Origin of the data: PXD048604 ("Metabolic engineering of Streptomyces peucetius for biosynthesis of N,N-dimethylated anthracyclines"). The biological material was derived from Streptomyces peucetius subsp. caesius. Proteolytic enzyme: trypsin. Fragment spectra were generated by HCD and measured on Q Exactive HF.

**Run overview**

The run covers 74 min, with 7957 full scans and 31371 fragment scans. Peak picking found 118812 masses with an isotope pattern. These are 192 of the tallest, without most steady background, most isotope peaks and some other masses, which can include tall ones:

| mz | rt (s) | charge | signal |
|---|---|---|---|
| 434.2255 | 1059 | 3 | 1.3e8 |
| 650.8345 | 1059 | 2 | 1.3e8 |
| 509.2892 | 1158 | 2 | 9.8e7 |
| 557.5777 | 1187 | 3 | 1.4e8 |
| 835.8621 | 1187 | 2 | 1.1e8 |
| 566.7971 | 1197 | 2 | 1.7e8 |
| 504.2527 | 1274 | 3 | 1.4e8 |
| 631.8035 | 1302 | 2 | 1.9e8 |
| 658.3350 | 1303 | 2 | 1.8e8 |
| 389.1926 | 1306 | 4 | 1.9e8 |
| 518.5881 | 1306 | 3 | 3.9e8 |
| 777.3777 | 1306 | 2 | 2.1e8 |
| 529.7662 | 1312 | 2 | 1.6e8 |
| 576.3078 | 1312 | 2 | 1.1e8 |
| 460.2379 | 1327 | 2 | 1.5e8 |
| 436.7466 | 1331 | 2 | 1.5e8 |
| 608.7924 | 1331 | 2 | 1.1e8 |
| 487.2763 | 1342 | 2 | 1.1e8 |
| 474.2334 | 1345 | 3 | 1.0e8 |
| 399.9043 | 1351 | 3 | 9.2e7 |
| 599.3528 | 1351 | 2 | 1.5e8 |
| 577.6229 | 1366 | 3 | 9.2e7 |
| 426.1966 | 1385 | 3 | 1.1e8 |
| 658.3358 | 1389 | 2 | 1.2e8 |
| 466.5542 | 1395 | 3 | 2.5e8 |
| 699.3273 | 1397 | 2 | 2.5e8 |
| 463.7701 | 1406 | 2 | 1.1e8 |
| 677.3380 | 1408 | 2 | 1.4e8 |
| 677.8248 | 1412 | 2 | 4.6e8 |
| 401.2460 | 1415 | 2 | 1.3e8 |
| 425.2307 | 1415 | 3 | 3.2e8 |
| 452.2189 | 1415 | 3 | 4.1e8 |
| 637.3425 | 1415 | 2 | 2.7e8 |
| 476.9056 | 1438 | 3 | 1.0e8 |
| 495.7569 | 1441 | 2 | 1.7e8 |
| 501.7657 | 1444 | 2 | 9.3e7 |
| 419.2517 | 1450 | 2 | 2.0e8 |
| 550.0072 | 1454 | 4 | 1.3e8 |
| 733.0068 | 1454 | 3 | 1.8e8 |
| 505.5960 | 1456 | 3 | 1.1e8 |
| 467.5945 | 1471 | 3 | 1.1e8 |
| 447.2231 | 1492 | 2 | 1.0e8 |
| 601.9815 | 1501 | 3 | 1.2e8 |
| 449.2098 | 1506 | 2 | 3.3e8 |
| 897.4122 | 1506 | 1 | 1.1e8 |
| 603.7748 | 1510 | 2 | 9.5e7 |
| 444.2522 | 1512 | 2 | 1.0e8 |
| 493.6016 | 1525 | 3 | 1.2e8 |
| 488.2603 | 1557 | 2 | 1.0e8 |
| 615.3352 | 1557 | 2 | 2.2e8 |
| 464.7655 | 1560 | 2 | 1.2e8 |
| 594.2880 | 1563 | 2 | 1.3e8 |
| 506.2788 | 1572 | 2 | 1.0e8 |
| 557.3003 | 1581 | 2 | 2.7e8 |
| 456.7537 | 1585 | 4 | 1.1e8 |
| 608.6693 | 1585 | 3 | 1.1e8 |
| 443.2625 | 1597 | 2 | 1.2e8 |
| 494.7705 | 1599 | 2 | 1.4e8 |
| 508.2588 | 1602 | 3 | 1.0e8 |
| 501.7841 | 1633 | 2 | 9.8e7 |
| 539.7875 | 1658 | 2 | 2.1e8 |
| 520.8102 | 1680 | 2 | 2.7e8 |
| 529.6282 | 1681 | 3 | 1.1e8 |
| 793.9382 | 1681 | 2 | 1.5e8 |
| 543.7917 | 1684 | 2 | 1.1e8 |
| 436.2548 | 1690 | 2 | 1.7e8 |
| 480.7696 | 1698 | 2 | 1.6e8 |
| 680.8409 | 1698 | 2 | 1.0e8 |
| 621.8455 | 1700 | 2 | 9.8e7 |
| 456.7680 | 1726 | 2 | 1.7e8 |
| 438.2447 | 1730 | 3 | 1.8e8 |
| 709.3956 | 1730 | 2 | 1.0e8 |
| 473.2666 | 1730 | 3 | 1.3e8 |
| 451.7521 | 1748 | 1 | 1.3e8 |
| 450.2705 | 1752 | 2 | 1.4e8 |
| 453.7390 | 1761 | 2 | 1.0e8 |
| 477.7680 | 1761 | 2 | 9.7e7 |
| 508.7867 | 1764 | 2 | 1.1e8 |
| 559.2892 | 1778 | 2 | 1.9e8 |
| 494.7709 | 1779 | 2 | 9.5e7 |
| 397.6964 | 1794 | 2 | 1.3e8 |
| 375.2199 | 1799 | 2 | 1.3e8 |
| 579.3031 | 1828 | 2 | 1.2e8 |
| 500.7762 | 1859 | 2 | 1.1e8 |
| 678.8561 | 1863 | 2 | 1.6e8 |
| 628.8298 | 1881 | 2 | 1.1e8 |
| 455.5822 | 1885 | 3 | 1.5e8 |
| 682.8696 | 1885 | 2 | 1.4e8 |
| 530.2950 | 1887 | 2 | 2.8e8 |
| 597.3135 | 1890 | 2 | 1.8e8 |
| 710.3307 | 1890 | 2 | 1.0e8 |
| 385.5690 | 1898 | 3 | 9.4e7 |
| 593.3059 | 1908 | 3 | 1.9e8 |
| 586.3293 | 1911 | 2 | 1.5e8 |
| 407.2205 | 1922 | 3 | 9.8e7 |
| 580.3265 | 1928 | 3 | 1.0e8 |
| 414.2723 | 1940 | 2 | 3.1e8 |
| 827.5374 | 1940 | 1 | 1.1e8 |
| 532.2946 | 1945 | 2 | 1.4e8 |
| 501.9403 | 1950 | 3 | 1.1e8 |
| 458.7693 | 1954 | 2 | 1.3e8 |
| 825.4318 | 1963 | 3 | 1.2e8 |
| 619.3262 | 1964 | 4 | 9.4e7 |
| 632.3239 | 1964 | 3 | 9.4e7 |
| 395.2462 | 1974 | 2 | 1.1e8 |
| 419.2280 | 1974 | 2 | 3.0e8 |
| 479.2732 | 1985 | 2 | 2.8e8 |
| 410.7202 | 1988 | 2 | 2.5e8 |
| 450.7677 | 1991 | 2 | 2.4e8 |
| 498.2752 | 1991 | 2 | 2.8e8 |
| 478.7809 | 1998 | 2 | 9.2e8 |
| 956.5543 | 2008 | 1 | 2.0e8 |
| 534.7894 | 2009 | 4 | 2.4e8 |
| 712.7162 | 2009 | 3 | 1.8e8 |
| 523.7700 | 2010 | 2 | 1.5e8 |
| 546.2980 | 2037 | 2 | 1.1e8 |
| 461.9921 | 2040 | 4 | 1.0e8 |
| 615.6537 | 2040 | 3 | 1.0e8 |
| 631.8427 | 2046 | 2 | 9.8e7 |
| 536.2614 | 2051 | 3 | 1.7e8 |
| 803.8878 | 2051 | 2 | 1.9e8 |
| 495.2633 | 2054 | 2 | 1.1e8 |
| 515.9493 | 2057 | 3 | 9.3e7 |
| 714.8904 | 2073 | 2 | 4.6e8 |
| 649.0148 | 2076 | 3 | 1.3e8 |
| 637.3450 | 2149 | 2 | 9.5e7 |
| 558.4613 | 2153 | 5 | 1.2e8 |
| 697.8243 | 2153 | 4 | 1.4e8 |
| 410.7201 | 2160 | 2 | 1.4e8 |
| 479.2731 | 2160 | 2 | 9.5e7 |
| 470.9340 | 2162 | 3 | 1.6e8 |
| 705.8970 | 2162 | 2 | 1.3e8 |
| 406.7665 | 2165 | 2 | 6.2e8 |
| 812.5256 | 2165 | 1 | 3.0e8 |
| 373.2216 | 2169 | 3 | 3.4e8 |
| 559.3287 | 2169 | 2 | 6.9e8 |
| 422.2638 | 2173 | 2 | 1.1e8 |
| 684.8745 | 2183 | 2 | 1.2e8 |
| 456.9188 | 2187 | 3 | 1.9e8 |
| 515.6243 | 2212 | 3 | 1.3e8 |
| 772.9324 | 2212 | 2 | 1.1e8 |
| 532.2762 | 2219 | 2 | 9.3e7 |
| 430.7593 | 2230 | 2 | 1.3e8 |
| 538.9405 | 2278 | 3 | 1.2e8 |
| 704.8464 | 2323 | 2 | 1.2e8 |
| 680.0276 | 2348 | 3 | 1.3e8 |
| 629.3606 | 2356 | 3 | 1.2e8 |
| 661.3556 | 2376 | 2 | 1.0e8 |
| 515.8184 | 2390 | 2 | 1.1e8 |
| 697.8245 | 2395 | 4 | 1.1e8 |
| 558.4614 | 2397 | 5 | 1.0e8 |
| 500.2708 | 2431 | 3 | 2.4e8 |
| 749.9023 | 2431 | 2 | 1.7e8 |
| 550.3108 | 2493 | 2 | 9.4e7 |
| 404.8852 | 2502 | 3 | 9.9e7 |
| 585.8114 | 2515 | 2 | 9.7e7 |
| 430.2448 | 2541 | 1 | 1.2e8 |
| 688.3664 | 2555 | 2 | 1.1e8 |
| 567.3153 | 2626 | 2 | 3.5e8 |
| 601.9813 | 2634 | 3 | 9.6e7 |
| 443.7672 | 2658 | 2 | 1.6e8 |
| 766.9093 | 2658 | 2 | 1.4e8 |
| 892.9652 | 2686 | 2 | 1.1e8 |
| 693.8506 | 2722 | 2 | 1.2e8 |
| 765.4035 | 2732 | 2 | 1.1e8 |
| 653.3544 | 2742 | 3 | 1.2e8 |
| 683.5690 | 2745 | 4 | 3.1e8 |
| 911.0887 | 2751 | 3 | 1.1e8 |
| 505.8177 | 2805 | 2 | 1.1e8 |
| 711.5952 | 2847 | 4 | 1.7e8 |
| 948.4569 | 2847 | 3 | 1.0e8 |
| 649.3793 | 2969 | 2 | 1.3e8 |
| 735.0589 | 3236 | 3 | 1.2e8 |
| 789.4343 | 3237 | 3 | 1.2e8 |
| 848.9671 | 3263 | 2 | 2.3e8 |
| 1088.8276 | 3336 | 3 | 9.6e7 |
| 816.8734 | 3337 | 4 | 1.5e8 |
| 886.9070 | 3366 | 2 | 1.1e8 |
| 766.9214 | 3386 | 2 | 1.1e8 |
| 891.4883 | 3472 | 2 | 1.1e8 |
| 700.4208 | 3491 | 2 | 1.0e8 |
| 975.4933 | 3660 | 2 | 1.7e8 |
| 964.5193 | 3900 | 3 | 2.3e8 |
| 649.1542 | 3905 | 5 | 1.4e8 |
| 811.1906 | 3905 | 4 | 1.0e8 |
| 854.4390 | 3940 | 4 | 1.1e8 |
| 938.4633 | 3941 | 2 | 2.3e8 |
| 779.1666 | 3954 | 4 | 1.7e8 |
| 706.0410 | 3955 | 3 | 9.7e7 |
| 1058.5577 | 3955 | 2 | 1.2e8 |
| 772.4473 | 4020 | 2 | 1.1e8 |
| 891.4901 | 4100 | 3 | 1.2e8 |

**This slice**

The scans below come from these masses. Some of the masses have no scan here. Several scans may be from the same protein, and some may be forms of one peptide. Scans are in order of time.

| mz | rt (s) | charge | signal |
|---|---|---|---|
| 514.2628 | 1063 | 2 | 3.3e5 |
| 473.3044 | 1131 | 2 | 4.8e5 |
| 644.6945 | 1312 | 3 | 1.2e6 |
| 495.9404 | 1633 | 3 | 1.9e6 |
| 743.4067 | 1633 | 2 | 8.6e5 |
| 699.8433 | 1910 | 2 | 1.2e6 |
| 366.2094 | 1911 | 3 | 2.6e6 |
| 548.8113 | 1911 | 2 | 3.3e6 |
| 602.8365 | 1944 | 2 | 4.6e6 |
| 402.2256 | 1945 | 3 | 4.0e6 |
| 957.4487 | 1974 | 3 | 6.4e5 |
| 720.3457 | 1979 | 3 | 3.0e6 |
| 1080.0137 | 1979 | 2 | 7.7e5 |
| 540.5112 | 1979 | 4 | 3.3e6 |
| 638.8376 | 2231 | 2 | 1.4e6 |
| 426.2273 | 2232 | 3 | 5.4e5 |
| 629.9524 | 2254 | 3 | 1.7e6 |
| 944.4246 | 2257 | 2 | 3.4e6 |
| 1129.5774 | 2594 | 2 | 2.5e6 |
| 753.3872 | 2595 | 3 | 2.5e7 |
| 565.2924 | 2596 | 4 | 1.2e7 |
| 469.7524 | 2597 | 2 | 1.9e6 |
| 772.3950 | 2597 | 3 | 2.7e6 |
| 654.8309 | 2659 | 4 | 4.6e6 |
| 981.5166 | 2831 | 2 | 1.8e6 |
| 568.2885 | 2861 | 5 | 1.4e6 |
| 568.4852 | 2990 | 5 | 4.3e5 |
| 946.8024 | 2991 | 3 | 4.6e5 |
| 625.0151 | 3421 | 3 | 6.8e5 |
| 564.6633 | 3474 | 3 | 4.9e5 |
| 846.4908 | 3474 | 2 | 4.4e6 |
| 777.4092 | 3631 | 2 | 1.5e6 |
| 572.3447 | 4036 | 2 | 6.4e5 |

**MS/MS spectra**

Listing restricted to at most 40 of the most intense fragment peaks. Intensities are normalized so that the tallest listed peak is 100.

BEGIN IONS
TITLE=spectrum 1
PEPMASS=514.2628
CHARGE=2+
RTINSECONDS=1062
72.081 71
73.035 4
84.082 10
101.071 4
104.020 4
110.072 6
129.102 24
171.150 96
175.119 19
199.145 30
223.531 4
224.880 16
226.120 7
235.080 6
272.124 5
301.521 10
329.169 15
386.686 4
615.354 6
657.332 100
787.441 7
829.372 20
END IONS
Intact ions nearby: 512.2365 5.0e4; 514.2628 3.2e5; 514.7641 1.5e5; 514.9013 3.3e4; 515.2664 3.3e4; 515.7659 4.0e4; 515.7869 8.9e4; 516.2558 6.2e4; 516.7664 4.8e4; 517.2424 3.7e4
Peptide candidates:
1) VVGDPQQER 80%
2) other 20%
Fragment assignments: 72.08 is immonium V, 101.07 is immonium Q, 171.15 is a2, 175.12 is y1, 199.15 is b2, 226.12 is internal PQ, 272.12 is internal VGD, 329.17 is y5 2+, 386.69 is y6 2+, 657.33 is y5

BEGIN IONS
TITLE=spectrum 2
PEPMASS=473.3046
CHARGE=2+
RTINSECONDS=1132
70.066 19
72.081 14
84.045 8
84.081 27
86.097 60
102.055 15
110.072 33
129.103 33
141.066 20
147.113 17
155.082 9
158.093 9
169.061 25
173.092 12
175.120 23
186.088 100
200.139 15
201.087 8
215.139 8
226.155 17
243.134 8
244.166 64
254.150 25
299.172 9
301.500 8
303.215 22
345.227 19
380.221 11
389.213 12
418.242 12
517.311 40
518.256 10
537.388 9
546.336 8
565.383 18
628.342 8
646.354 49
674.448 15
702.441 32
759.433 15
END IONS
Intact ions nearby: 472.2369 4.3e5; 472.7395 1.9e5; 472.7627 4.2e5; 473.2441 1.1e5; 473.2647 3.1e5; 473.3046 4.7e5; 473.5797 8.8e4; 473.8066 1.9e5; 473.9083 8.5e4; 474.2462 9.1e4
Peptide candidates:
1) RIVPVHPK 90%
From: CoA-binding protein (OGH68_04990, A0ABY6I1M4)
Fragment assignments: 70.07 is immonium P, 72.08 is immonium V, 84.08 is immonium K-NH3, 86.10 is immonium L/I, 110.07 is immonium H, 129.10 is y1-H2O, 147.11 is y1, 226.16 is y2-H2O, 244.17 is y2, 537.39 is a5, 565.38 is b5, 674.45 is a6, 702.44 is b6

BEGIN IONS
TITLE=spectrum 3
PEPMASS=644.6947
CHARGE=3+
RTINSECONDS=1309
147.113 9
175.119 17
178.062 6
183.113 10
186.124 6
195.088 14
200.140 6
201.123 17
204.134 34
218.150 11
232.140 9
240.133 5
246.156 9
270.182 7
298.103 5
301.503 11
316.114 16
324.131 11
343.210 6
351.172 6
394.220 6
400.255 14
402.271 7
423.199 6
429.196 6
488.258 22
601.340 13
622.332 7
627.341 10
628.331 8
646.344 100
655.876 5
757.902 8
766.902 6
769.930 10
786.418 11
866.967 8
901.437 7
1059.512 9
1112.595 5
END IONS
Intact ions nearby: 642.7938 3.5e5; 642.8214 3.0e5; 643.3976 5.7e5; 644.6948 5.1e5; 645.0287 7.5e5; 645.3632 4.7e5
Peptide candidates:
1) AKGHEVVVTREPGATPVGK 90%
From: Thymidylate kinase (tmk, A0ABY6IA16)
Fragment assignments: 147.11 is y1, 183.11 is b2-NH3, 186.12 is y2-H2O, 200.14 is b2, 204.13 is y2, 240.13 is b3-NH3, 324.13 is internal GHE, 394.22 is b4, 400.26 is y4, 423.20 is internal GHEV, 622.33 is b6, 655.88 is y13 2+, 757.90 is b15-H2O 2+, 769.93 is y15 2+, 866.97 is y17 2+, 1112.60 is y11

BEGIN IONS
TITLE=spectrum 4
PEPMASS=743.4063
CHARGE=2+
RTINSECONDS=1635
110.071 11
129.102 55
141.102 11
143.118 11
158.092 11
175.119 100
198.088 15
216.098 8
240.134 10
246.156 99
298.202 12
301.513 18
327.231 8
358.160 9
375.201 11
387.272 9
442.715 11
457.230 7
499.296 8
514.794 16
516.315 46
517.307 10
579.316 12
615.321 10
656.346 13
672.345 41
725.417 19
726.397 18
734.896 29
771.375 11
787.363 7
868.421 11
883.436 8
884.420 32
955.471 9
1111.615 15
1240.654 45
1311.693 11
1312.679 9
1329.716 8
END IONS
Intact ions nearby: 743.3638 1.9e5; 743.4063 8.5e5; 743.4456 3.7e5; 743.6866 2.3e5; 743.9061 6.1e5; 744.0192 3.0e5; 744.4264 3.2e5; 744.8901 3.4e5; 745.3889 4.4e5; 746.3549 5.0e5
Peptide candidates:
1) KAEEALLRAEEAR 90%
From: Thymidylate kinase (tmk, A0ABY6IA16)
Fragment assignments: 158.09 is y1-NH3, 175.12 is y1, 246.16 is y2, 375.20 is y3, 514.79 is y9 2+, 579.32 is y10 2+, 656.35 is b12 2+, 734.90 is precursor-NH3 2+, 1111.62 is b10, 1240.65 is b11, 1311.69 is b12

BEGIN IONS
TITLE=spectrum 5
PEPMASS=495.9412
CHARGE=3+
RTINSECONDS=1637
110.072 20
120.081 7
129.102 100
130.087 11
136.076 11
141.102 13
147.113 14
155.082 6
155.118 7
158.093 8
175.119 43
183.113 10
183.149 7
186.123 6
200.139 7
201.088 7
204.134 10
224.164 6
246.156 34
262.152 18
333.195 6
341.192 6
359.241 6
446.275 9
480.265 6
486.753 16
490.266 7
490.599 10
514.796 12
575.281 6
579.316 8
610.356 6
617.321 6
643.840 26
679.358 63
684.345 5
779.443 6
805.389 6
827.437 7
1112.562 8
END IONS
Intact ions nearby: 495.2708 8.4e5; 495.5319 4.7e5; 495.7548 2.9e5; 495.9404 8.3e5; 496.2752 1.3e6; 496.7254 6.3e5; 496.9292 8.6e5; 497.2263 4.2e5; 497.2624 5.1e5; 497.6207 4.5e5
The same neutral mass as scan 4, at another charge and at about the same time. The peaks in common include scan 4's y1, y2, y9 2+ and y10 2+.
Peptide candidates:
1) KAEEALLRAEEAR 99%
From: Thymidylate kinase (tmk, A0ABY6IA16)
Fragment assignments: 158.09 is y1-NH3, 175.12 is y1, 183.11 is b2-NH3, 200.14 is b2, 201.09 is internal AE, 246.16 is y2, 490.27 is precursor-NH3 3+, 490.60 is precursor-NH3 3+ iso1, 514.80 is y9 2+, 575.28 is y5, 579.32 is y10 2+, 643.84 is y11 2+, 679.36 is y12 2+, 827.44 is y7-NH3

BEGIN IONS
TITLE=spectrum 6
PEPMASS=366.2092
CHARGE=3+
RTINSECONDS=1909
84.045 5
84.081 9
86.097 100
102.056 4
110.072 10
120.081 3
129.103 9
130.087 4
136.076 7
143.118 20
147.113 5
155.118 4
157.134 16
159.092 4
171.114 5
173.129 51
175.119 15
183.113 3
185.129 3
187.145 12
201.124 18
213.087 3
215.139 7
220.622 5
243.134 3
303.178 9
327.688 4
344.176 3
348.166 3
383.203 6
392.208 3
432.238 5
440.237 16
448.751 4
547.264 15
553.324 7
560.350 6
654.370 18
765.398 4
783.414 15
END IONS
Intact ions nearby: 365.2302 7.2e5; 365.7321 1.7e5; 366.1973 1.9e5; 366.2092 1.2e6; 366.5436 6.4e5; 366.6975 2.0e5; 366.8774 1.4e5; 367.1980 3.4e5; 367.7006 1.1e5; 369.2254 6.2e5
Peptide candidates:
1) LSLETLHQR 99%
Fragment assignments: 84.05 is immonium E-H2O, 86.10 is immonium L/I, 102.06 is immonium E, 110.07 is immonium H, 173.13 is a2, 175.12 is y1, 183.11 is b2-H2O, 187.15 is internal TL-CO, 201.12 is b2, 215.14 is internal TL, 220.62 is y3 2+, 243.13 is internal LE, 303.18 is y2, 327.69 is y5 2+, 383.20 is y6-H2O 2+, 392.21 is y6 2+, 440.24 is y3, 448.75 is y7 2+, 553.32 is y4, 654.37 is y5, 765.40 is y6-H2O, 783.41 is y6

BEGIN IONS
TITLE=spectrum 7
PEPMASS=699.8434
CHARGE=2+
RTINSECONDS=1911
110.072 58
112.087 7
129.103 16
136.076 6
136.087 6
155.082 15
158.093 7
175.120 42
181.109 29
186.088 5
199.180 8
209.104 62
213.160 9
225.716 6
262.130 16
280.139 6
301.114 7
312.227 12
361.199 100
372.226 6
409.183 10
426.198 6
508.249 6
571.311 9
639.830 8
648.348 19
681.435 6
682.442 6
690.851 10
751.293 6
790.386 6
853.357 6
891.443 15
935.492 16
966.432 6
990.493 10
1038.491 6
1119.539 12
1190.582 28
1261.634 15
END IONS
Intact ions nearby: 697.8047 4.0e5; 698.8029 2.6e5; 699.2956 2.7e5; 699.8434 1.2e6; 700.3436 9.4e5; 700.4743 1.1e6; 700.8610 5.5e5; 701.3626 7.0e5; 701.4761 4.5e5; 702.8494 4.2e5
Peptide candidates:
1) HAAEVTGVSADWR 99%
Fragment assignments: 110.07 is immonium H, 112.09 is immonium R-NH3, 158.09 is y1-NH3, 175.12 is y1, 181.11 is a2, 209.10 is b2, 262.13 is b3-H2O, 280.14 is b3, 361.20 is y2, 409.18 is b4, 508.25 is b5, 790.39 is y7, 891.44 is y8, 990.49 is y9, 1038.49 is b11, 1119.54 is y10, 1190.58 is y11, 1261.63 is y12

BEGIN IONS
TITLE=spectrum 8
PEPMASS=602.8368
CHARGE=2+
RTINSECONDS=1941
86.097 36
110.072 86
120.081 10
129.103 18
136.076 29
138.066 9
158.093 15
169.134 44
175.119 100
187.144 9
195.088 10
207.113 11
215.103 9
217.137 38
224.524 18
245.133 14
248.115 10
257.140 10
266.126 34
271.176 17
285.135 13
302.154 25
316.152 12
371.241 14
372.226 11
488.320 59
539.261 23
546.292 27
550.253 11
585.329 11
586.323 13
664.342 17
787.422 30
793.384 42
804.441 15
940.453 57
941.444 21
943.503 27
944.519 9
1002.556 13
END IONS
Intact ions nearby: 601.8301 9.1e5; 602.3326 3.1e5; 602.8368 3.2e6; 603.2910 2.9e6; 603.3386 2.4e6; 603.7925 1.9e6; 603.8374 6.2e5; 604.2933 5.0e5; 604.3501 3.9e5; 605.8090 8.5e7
Peptide candidates:
1) IMGVGGYRPVR 90%
Fragment assignments: 86.10 is immonium L/I, 136.08 is immonium Y, 158.09 is y1-NH3, 175.12 is y1, 217.14 is a2, 245.13 is b2, 302.15 is b3, 371.24 is y3, 546.29 is y10 2+, 787.42 is y7-NH3, 804.44 is y7, 943.50 is y9-NH3
Apparently also in the isolation window: AGHFEENVFR, charge 2, m/z 603.29; its peaks: 266.13 is b3, 664.34 is y5, 793.38 is y6, 940.45 is y7

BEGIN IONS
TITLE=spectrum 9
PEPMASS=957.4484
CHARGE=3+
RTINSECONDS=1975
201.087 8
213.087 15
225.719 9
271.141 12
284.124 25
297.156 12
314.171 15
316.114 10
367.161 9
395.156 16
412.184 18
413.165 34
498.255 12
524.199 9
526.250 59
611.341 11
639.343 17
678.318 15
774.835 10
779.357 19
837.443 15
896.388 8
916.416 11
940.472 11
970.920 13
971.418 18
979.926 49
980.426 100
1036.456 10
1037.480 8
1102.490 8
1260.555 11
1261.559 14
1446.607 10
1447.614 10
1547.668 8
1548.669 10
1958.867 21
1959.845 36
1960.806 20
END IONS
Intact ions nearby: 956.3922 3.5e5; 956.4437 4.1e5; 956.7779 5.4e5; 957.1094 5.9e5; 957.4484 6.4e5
Peptide candidates:
1) AAQPDAELIPAQDTGEGTGEHTGSSGGTGR isolated at M+3 90%
Fragment assignments: 271.14 is b3, 284.12 is internal PDA, 297.16 is internal AQP, 314.17 is internal AEL, 316.11 is internal DAE, 412.18 is internal AQPD, 413.17 is internal PDAE, 526.25 is internal PDAEL, 678.32 is y8, 779.36 is y9, 916.42 is y10, 970.92 is y21-H2O 2+, 971.42 is y21-NH3 2+, 979.93 is y21 2+, 980.43 is y21 2+ iso1, 1036.46 is y22 2+, 1102.49 is y12, 1260.56 is y14, 1261.56 is y14 iso1, 1446.61 is y16, 1447.61 is y16 iso1, 1547.67 is y17, 1548.67 is y17 iso1, 1958.87 is y21

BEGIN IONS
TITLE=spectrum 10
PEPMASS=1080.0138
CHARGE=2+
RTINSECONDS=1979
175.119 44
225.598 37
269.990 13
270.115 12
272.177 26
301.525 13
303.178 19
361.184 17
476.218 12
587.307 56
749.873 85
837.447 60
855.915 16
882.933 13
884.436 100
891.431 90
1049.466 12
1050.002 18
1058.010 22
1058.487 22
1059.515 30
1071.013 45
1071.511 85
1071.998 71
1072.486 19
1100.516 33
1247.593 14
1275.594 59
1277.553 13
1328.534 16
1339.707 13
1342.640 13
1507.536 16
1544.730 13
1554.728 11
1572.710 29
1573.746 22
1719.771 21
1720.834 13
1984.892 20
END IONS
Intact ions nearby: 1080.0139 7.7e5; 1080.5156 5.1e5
Peptide candidates:
1) FTEAPDRLESEPAEFHQR 99%
From: Thymidylate kinase (tmk, A0ABY6IA16)
Fragment assignments: 175.12 is y1, 303.18 is y2, 587.31 is y4, 749.87 is y12 2+, 855.92 is y14 2+, 882.93 is y15-NH3 2+, 884.44 is y7, 891.43 is y15 2+, 1059.52 is b9, 1071.01 is precursor-H2O 2+, 1071.51 is precursor-NH3 2+, 1100.52 is y9, 1247.59 is a11, 1275.59 is b11, 1342.64 is y11, 1544.73 is a14, 1554.73 is b14-H2O, 1572.71 is b14, 1719.77 is b15, 1984.89 is b17

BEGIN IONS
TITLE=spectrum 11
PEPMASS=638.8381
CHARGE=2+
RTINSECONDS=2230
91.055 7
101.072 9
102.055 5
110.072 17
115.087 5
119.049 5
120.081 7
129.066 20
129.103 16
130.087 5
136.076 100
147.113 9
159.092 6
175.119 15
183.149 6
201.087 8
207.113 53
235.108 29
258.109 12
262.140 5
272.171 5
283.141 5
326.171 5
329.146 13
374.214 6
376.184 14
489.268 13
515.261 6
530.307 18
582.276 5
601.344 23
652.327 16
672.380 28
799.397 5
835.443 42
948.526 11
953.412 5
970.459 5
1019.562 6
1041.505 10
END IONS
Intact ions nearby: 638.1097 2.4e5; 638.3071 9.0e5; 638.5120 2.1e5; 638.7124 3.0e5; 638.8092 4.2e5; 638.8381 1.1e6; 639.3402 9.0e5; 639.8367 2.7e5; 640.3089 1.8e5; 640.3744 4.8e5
Peptide candidates:
1) GAEALYAAGVAARG 99%
Fragment assignments: 101.07 is a2, 102.06 is immonium E, 129.07 is b2, 136.08 is immonium Y, 201.09 is internal AE, 207.11 is internal YA-CO, 235.11 is internal YA, 258.11 is b3, 329.15 is b4, 374.21 is y4, 530.31 is y6, 601.34 is y7, 672.38 is y8, 835.44 is y9, 948.53 is y10, 1019.56 is y11

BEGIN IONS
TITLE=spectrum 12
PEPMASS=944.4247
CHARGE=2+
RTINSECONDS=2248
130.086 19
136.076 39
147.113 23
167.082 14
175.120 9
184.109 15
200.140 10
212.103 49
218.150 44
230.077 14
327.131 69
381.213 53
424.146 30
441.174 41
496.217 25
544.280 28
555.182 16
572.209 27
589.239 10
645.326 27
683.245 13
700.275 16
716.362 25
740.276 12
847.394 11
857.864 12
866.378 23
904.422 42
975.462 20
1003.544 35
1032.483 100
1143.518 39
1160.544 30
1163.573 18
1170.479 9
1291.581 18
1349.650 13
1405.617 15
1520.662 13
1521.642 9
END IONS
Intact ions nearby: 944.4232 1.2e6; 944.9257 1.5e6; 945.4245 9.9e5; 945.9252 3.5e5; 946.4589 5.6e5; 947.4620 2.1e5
Peptide candidates:
1) GVPNDNMQGAGMATYYAK 99%
Fragment assignments: 130.09 is y1-NH3, 136.08 is immonium Y, 147.11 is y1, 184.11 is internal PN-CO, 200.14 is y2-H2O, 212.10 is internal PN, 218.15 is y2, 230.08 is internal ND, 327.13 is internal PND, 381.21 is y3, 441.17 is internal PNDN, 544.28 is y4, 645.33 is y5, 700.28 is internal PNDNMQ, 716.36 is y6, 857.86 is y16-NH3 2+, 866.38 is y16 2+, 904.42 is y8, 975.46 is y9, 1032.48 is y10, 1143.52 is y11-NH3, 1160.54 is y11, 1291.58 is y12, 1405.62 is y13, 1520.66 is y14

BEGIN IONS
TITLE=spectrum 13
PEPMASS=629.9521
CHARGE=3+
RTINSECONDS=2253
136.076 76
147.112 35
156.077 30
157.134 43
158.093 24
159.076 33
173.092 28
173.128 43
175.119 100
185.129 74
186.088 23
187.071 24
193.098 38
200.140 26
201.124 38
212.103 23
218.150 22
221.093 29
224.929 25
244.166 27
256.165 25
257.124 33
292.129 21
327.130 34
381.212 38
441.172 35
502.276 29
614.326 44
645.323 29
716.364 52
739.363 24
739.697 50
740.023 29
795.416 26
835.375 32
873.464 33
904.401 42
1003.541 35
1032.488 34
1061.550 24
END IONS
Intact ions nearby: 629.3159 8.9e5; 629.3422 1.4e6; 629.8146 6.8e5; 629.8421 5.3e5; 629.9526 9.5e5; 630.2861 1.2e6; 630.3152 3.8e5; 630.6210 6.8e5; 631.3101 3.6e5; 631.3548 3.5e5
Same neutral mass as scan 12, at another charge and at about the same time. The peaks in common include that scan's y1, y2, y3, y5, y6 and y10.
Peptide candidates:
1) GVPNDNMQGAGMATYYAK 90%
Fragment assignments: 136.08 is immonium Y, 147.11 is y1, 186.09 is internal GAG, 200.14 is y2-H2O, 201.12 is y2-NH3, 218.15 is y2, 257.12 is internal QGA, 327.13 is internal PND, 381.21 is y3, 441.17 is internal PNDN, 645.32 is y5, 716.36 is y6, 1032.49 is y10

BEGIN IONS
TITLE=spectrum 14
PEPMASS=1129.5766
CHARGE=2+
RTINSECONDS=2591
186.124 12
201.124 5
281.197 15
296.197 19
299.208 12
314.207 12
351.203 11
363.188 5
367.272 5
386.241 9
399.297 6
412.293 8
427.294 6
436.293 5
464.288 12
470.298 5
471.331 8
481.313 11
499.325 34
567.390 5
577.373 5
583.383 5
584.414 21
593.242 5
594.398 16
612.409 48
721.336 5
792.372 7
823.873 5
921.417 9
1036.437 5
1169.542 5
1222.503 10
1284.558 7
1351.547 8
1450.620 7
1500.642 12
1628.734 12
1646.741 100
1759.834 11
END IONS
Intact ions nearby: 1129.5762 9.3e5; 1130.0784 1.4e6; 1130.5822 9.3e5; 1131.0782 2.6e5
Peptide candidates:
1) GKLSLIPVVEGEDEAKDDTDK 99%
Fragment assignments: 186.12 is b2, 201.12 is internal LS, 281.20 is b3-H2O, 296.20 is internal PVV, 299.21 is b3, 314.21 is internal LSL, 363.19 is y3, 386.24 is b4, 427.29 is internal LSLI, 471.33 is a5, 481.31 is b5-H2O, 499.33 is b5, 584.41 is a6, 593.24 is y5, 594.40 is b6-H2O, 612.41 is b6, 721.34 is y6, 792.37 is y7, 823.87 is y15 2+, 921.42 is y8, 1036.44 is y9, 1222.50 is y11, 1351.55 is y12, 1450.62 is y13, 1628.73 is y15-H2O, 1646.74 is y15, 1759.83 is y16

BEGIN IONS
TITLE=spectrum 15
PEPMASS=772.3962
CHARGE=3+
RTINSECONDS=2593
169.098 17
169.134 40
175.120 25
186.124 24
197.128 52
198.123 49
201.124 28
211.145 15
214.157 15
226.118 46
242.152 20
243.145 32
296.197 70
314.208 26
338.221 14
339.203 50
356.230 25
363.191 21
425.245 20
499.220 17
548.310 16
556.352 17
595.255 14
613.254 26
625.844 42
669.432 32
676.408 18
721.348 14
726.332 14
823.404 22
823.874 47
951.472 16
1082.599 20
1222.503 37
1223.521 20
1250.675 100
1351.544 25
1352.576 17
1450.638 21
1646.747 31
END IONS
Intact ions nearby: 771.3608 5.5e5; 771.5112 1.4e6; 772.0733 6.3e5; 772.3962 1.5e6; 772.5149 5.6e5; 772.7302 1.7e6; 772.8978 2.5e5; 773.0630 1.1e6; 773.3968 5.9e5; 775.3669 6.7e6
Peptide candidates:
1) GK(cam)LSLIPVVEGEDEAKDDTDK 30%
2) (cam)-GKLSLIPVVEGEDEAKDDTDK 5%
3) other 65%
These differ only in where the modification sits.
Fragment assignments (top candidate): 226.12 is b2-NH3, 243.15 is b2, 296.20 is internal PVV, 314.21 is internal LSL, 338.22 is b3-H2O, 339.20 is b3-NH3, 356.23 is b3, 363.19 is y3, 425.25 is b4-H2O, 556.35 is b5, 669.43 is b6, 721.35 is y6, 823.87 is y15 2+, 1222.50 is y11, 1351.54 is y12, 1450.64 is y13, 1646.75 is y15

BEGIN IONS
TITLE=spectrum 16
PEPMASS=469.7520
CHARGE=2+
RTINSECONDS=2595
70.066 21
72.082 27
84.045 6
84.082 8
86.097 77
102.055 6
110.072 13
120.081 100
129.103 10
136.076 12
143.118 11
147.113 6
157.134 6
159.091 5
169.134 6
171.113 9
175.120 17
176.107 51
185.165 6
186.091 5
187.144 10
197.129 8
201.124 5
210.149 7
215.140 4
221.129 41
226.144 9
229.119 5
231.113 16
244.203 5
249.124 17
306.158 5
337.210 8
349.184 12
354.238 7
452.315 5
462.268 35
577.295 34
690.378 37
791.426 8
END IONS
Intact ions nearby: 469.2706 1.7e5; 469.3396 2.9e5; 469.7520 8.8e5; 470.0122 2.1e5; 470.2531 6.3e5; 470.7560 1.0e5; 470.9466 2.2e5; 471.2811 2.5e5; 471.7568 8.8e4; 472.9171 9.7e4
Peptide candidates:
1) FTLDLSSR 99%
Fragment assignments: 86.10 is immonium L/I, 120.08 is immonium F, 175.12 is y1, 187.14 is internal TL-CO, 197.13 is internal TL-H2O, 201.12 is internal LS, 215.14 is internal TL, 221.13 is a2, 229.12 is internal LD, 231.11 is b2-H2O, 249.12 is b2, 349.18 is y3, 462.27 is y4, 577.30 is y5, 690.38 is y6, 791.43 is y7

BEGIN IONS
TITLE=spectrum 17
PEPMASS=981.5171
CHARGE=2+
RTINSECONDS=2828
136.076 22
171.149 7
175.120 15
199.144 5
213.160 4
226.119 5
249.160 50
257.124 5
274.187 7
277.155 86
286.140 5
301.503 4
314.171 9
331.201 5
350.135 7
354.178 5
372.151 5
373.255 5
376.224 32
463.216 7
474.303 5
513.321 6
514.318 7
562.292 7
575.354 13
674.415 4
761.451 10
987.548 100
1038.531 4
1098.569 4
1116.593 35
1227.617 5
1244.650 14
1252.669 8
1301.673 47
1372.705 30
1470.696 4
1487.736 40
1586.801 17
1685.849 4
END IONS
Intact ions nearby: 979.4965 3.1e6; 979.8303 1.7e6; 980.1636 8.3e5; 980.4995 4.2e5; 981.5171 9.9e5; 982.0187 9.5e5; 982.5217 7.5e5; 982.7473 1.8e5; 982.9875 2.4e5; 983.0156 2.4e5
Peptide candidates:
1) YLVVDAGQEPESVTTVVR 99%
From: Thymidylate kinase (tmk, A0ABY6IA16)
Fragment assignments: 136.08 is immonium Y, 171.15 is internal VV-CO, 175.12 is y1, 199.14 is internal VV, 213.16 is internal LV, 249.16 is a2, 257.12 is internal AGQ, 274.19 is y2, 277.16 is b2, 286.14 is internal VDA, 314.17 is internal VVD, 372.15 is internal DAGQ, 373.26 is y3, 376.22 is b3, 474.30 is y4, 575.35 is y5, 674.42 is y6, 761.45 is y7, 987.55 is y9, 1098.57 is y10-H2O, 1116.59 is y10, 1227.62 is y11-NH3, 1244.65 is y11, 1301.67 is y12, 1372.71 is y13, 1470.70 is b14-H2O, 1487.74 is y14, 1586.80 is y15

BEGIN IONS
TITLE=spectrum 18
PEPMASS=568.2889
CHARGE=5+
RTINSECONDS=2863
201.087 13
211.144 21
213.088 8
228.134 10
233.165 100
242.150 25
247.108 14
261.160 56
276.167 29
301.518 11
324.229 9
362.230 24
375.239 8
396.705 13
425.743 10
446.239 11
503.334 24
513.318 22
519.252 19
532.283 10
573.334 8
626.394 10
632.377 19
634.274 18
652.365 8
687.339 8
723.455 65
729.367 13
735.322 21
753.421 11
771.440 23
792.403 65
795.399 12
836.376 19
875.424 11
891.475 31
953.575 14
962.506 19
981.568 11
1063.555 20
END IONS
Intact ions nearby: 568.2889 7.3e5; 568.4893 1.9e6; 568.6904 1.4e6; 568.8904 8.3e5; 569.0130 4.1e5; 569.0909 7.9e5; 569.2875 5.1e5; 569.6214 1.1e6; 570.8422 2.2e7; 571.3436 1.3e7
Peptide candidates:
1) LFIQYNSDGGHKEWVTAVC(cam)ESIRK 90%
Fragment assignments: 233.17 is a2, 242.15 is internal IQ, 261.16 is b2, 396.71 is y6 2+, 446.24 is y7 2+, 503.33 is y4, 532.28 is y9 2+, 632.38 is y5, 792.40 is y6, 891.48 is y7, 962.51 is y8, 1063.56 is y9

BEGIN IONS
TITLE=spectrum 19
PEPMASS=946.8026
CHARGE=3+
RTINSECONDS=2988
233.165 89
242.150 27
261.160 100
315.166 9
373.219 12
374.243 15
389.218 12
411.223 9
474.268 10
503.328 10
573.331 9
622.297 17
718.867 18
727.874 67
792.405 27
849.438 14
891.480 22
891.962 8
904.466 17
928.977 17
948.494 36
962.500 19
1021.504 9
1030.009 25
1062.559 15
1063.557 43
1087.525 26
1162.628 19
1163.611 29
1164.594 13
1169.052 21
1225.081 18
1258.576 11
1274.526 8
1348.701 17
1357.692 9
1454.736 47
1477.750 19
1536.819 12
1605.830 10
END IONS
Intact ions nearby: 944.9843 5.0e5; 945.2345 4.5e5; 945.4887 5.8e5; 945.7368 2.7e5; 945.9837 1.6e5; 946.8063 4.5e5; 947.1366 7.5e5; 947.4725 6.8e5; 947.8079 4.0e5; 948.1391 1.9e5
Compared with scan 18, the neutral mass is about 0.98 Da heavier. Recurring here: scan 18's b2, y4, y6, y7, y8 and y9.
Peptide candidates:
1) LFIQYN(deam)SDGGHKEWVTAVC(cam)ESIRK 99%
Fragment assignments: 233.17 is a2, 242.15 is internal IQ, 261.16 is b2, 374.24 is b3, 389.22 is internal FIQ, 503.33 is y4, 792.41 is y6, 891.48 is y7, 891.96 is y15-NH3 2+, 928.98 is y16 2+, 962.50 is y8, 1021.50 is y18-NH3 2+, 1030.01 is y18 2+, 1063.56 is y9, 1087.53 is y19 2+, 1162.63 is y10, 1169.05 is y20 2+, 1348.70 is y11, 1477.75 is y12, 1605.83 is y13

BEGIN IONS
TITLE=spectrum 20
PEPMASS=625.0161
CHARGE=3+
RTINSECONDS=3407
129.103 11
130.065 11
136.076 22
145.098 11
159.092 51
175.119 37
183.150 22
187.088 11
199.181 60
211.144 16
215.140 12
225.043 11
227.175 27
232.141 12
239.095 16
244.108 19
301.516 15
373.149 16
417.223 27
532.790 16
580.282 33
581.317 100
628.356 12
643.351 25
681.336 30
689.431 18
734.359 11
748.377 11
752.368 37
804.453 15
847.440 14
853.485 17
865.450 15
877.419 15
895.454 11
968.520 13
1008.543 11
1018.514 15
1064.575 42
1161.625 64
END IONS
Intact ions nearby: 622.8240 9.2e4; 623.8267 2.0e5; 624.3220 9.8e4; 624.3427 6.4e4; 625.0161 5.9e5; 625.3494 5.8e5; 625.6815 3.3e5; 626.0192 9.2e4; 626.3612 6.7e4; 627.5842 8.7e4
Peptide candidates:
1) ILEGWLPPYDATLTKR 90%
Fragment assignments: 136.08 is immonium Y, 159.09 is immonium W, 175.12 is y1, 183.15 is internal LP-CO, 199.18 is a2, 211.14 is internal LP, 215.14 is internal TL, 227.18 is b2, 244.11 is internal GW, 373.15 is internal EGW, 532.79 is y9 2+, 581.32 is y10 2+, 689.43 is y6, 804.45 is y7, 1064.58 is y9, 1161.63 is y10

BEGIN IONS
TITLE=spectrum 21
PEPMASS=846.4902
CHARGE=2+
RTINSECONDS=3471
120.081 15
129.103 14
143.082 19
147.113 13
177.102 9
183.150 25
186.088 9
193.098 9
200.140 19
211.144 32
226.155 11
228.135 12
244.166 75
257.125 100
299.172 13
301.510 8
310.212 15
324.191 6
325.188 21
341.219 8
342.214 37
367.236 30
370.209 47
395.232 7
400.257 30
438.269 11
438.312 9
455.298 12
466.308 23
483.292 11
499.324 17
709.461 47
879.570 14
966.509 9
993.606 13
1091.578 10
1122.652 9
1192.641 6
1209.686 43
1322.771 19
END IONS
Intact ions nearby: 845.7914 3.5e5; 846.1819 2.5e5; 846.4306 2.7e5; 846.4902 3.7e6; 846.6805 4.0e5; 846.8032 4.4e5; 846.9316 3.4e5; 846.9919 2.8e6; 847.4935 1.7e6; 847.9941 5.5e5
Peptide candidates:
1) AANLLSENGLPIVGVPK 99%
Fragment assignments: 129.10 is y1-H2O, 143.08 is b2, 147.11 is y1, 183.15 is internal LP-CO, 186.09 is internal AN, 200.14 is internal NL-CO, 211.14 is internal LP, 226.16 is y2-H2O, 228.14 is internal NL, 244.17 is y2, 257.13 is b3, 299.17 is internal ANL, 310.21 is internal PIV, 341.22 is internal NLL, 342.21 is a4, 367.24 is internal PIVG, 370.21 is b4, 400.26 is y4, 455.30 is a5, 483.29 is b5, 499.32 is y5, 709.46 is y7, 879.57 is y9, 993.61 is y10, 1122.65 is y11, 1209.69 is y12, 1322.77 is y13

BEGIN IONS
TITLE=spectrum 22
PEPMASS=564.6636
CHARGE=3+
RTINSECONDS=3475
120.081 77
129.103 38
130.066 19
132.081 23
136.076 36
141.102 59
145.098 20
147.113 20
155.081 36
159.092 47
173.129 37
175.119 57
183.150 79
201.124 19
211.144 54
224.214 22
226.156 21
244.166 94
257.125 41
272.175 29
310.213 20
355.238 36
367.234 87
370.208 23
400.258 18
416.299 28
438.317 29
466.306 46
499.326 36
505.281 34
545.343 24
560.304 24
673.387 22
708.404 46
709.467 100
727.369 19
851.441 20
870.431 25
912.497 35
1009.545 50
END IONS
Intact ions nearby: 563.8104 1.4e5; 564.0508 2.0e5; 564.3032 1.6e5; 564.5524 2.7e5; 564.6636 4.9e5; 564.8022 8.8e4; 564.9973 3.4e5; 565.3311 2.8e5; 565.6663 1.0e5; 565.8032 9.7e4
Same neutral mass as scan 21, at another charge and at about the same time. Recurring here: that scan's b3, b4, y1, y2, y4, y5 and y7.
Peptide candidates:
1) AANLLSENGLPIVGVPK 99%
Fragment assignments: 129.10 is y1-H2O, 147.11 is y1, 226.16 is y2-H2O, 244.17 is y2, 257.13 is b3, 310.21 is internal PIV, 355.24 is y7 2+, 367.23 is internal PIVG, 370.21 is b4, 400.26 is y4, 466.31 is internal PIVGV, 499.33 is y5, 709.47 is y7, 870.43 is b9

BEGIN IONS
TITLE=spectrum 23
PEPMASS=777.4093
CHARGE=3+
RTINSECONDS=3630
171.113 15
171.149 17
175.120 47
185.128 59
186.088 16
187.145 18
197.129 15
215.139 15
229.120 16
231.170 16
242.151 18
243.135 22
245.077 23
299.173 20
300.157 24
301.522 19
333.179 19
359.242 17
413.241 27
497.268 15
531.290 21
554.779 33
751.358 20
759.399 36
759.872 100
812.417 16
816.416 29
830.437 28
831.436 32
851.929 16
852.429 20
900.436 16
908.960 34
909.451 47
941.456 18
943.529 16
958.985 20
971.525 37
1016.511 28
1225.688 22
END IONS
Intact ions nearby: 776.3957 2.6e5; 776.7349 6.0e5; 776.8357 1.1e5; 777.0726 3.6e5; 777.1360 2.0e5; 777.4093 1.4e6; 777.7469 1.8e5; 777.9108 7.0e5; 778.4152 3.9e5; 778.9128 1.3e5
Peptide candidates:
1) LALDVNALPPTDDRWYEALR isolated at M+2 60%
2) LALDVN(deam)ALPPTDDRWYEALR isolated at M+1 35%
Either deamidation, or the instrument picked a heavier isotope.
From: Lipid II isoglutaminyl synthase (glutamine-hydrolyzing) subunit GatD (gatD, A0ABY6I1R1)
Fragment assignments (top candidate): 175.12 is y1, 185.13 is b2, 186.09 is internal NA, 229.12 is internal LD, 299.17 is internal NAL, 300.16 is internal ALD, 359.24 is y3, 413.24 is b4, 497.27 is y7 2+, 554.78 is y8 2+, 751.36 is y12-NH3 2+, 759.87 is y12 2+, 816.42 is y13 2+, 830.44 is b15-H2O 2+, 851.93 is y14 2+, 852.43 is y14 2+ iso1, 900.44 is y15-NH3 2+, 908.96 is y15 2+

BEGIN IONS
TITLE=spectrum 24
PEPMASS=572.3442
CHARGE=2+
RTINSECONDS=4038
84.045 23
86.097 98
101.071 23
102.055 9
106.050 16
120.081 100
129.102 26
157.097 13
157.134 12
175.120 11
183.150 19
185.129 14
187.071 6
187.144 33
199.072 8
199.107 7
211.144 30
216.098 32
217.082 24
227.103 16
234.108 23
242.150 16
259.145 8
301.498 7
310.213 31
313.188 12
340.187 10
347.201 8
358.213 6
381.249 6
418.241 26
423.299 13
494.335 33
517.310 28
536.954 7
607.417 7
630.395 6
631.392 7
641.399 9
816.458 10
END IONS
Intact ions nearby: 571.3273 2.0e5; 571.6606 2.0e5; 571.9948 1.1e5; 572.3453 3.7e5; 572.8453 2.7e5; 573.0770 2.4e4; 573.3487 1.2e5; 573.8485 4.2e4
Peptide candidates:
1) GVFPLVLAIQS 45%
2) other 55%
From: ATP-dependent DNA helicase RecQ (OGH68_27770, A0ABY6ID07), if the peptide is right
Fragment assignments: 84.05 is immonium Q-NH3, 86.10 is immonium L/I, 101.07 is immonium Q, 106.05 is y1, 120.08 is immonium F, 129.10 is a2, 157.10 is b2, 157.13 is internal LA-CO, 183.15 is internal PL-CO, 185.13 is internal LA, 211.14 is internal PL, 216.10 is y2-H2O, 217.08 is y2-NH3, 234.11 is y2, 242.15 is internal IQ, 310.21 is internal PLV, 313.19 is internal AIQ, 358.21 is internal FPL, 423.30 is internal PLVL, 494.34 is internal PLVLA, 607.42 is internal PLVLAI
Apparently also in the isolation window: TLPELASALGELVATAR, charge 3, m/z 571.33; its peaks: 175.12 is y1, 347.20 is y3, 418.24 is y4, 517.31 is y5, 630.40 is y6, 816.46 is y8

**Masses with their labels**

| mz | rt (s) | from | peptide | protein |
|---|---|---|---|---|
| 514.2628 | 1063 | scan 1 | VVGDPQQER (uncertain) | - |
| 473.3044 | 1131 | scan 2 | RIVPVHPK | CoA-binding protein (A0ABY6I1M4) |
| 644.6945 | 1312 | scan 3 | AKGHEVVVTREPGATPVGK | tmk |
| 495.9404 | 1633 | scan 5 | KAEEALLRAEEAR | tmk |
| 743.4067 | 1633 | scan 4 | KAEEALLRAEEAR | tmk |
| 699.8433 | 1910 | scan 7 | HAAEVTGVSADWR | - |
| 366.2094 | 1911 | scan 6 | LSLETLHQR | - |
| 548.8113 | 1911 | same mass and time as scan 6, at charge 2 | LSLETLHQR | - |
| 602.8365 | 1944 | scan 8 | IMGVGGYRPVR | - |
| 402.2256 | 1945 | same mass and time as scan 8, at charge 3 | IMGVGGYRPVR | - |
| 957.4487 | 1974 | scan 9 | AAQPDAELIPAQDTGEGTGEHTGSSGGTGR isolated at M+3 | - |
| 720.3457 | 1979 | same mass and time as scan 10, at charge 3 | FTEAPDRLESEPAEFHQR | tmk |
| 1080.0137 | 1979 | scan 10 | FTEAPDRLESEPAEFHQR | tmk |
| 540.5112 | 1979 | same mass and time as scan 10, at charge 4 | FTEAPDRLESEPAEFHQR | tmk |
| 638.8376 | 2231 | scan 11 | GAEALYAAGVAARG | - |
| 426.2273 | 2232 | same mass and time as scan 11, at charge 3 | GAEALYAAGVAARG | - |
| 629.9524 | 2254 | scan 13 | GVPNDNMQGAGMATYYAK | - |
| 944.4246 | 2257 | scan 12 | GVPNDNMQGAGMATYYAK | - |
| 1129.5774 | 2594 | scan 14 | GKLSLIPVVEGEDEAKDDTDK | - |
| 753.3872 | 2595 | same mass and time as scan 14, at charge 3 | GKLSLIPVVEGEDEAKDDTDK | - |
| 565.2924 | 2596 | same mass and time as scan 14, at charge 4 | GKLSLIPVVEGEDEAKDDTDK | - |
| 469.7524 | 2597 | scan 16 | FTLDLSSR | - |
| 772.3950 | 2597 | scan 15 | GK(cam)LSLIPVVEGEDEAKDDTDK (only a guess) | - |
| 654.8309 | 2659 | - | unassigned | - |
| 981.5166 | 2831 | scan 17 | YLVVDAGQEPESVTTVVR | tmk |
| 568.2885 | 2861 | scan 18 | LFIQYNSDGGHKEWVTAVC(cam)ESIRK | - |
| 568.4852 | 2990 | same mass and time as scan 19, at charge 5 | LFIQYN(deam)SDGGHKEWVTAVC(cam)ESIRK | - |
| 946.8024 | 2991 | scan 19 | LFIQYN(deam)SDGGHKEWVTAVC(cam)ESIRK | - |
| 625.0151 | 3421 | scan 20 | ILEGWLPPYDATLTKR | - |
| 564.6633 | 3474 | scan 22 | AANLLSENGLPIVGVPK | - |
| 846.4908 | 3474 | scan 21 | AANLLSENGLPIVGVPK | - |
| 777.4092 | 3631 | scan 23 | LALDVNALPPTDDRWYEALR isolated at M+2 (uncertain) | gatD |
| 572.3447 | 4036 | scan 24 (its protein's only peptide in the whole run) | GVFPLVLAIQS (only a guess) | ATP-dependent DNA helicase RecQ (A0ABY6ID07), if the peptide is right (rests on one peptide) |

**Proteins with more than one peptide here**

- Scans 3, 4, 5, 10 and 17: 4 peptides of Thymidylate kinase (tmk, A0ABY6IA16). These scans cover residues 547-565, 664-681, 697-714 and 853-865 of its 1039 residues.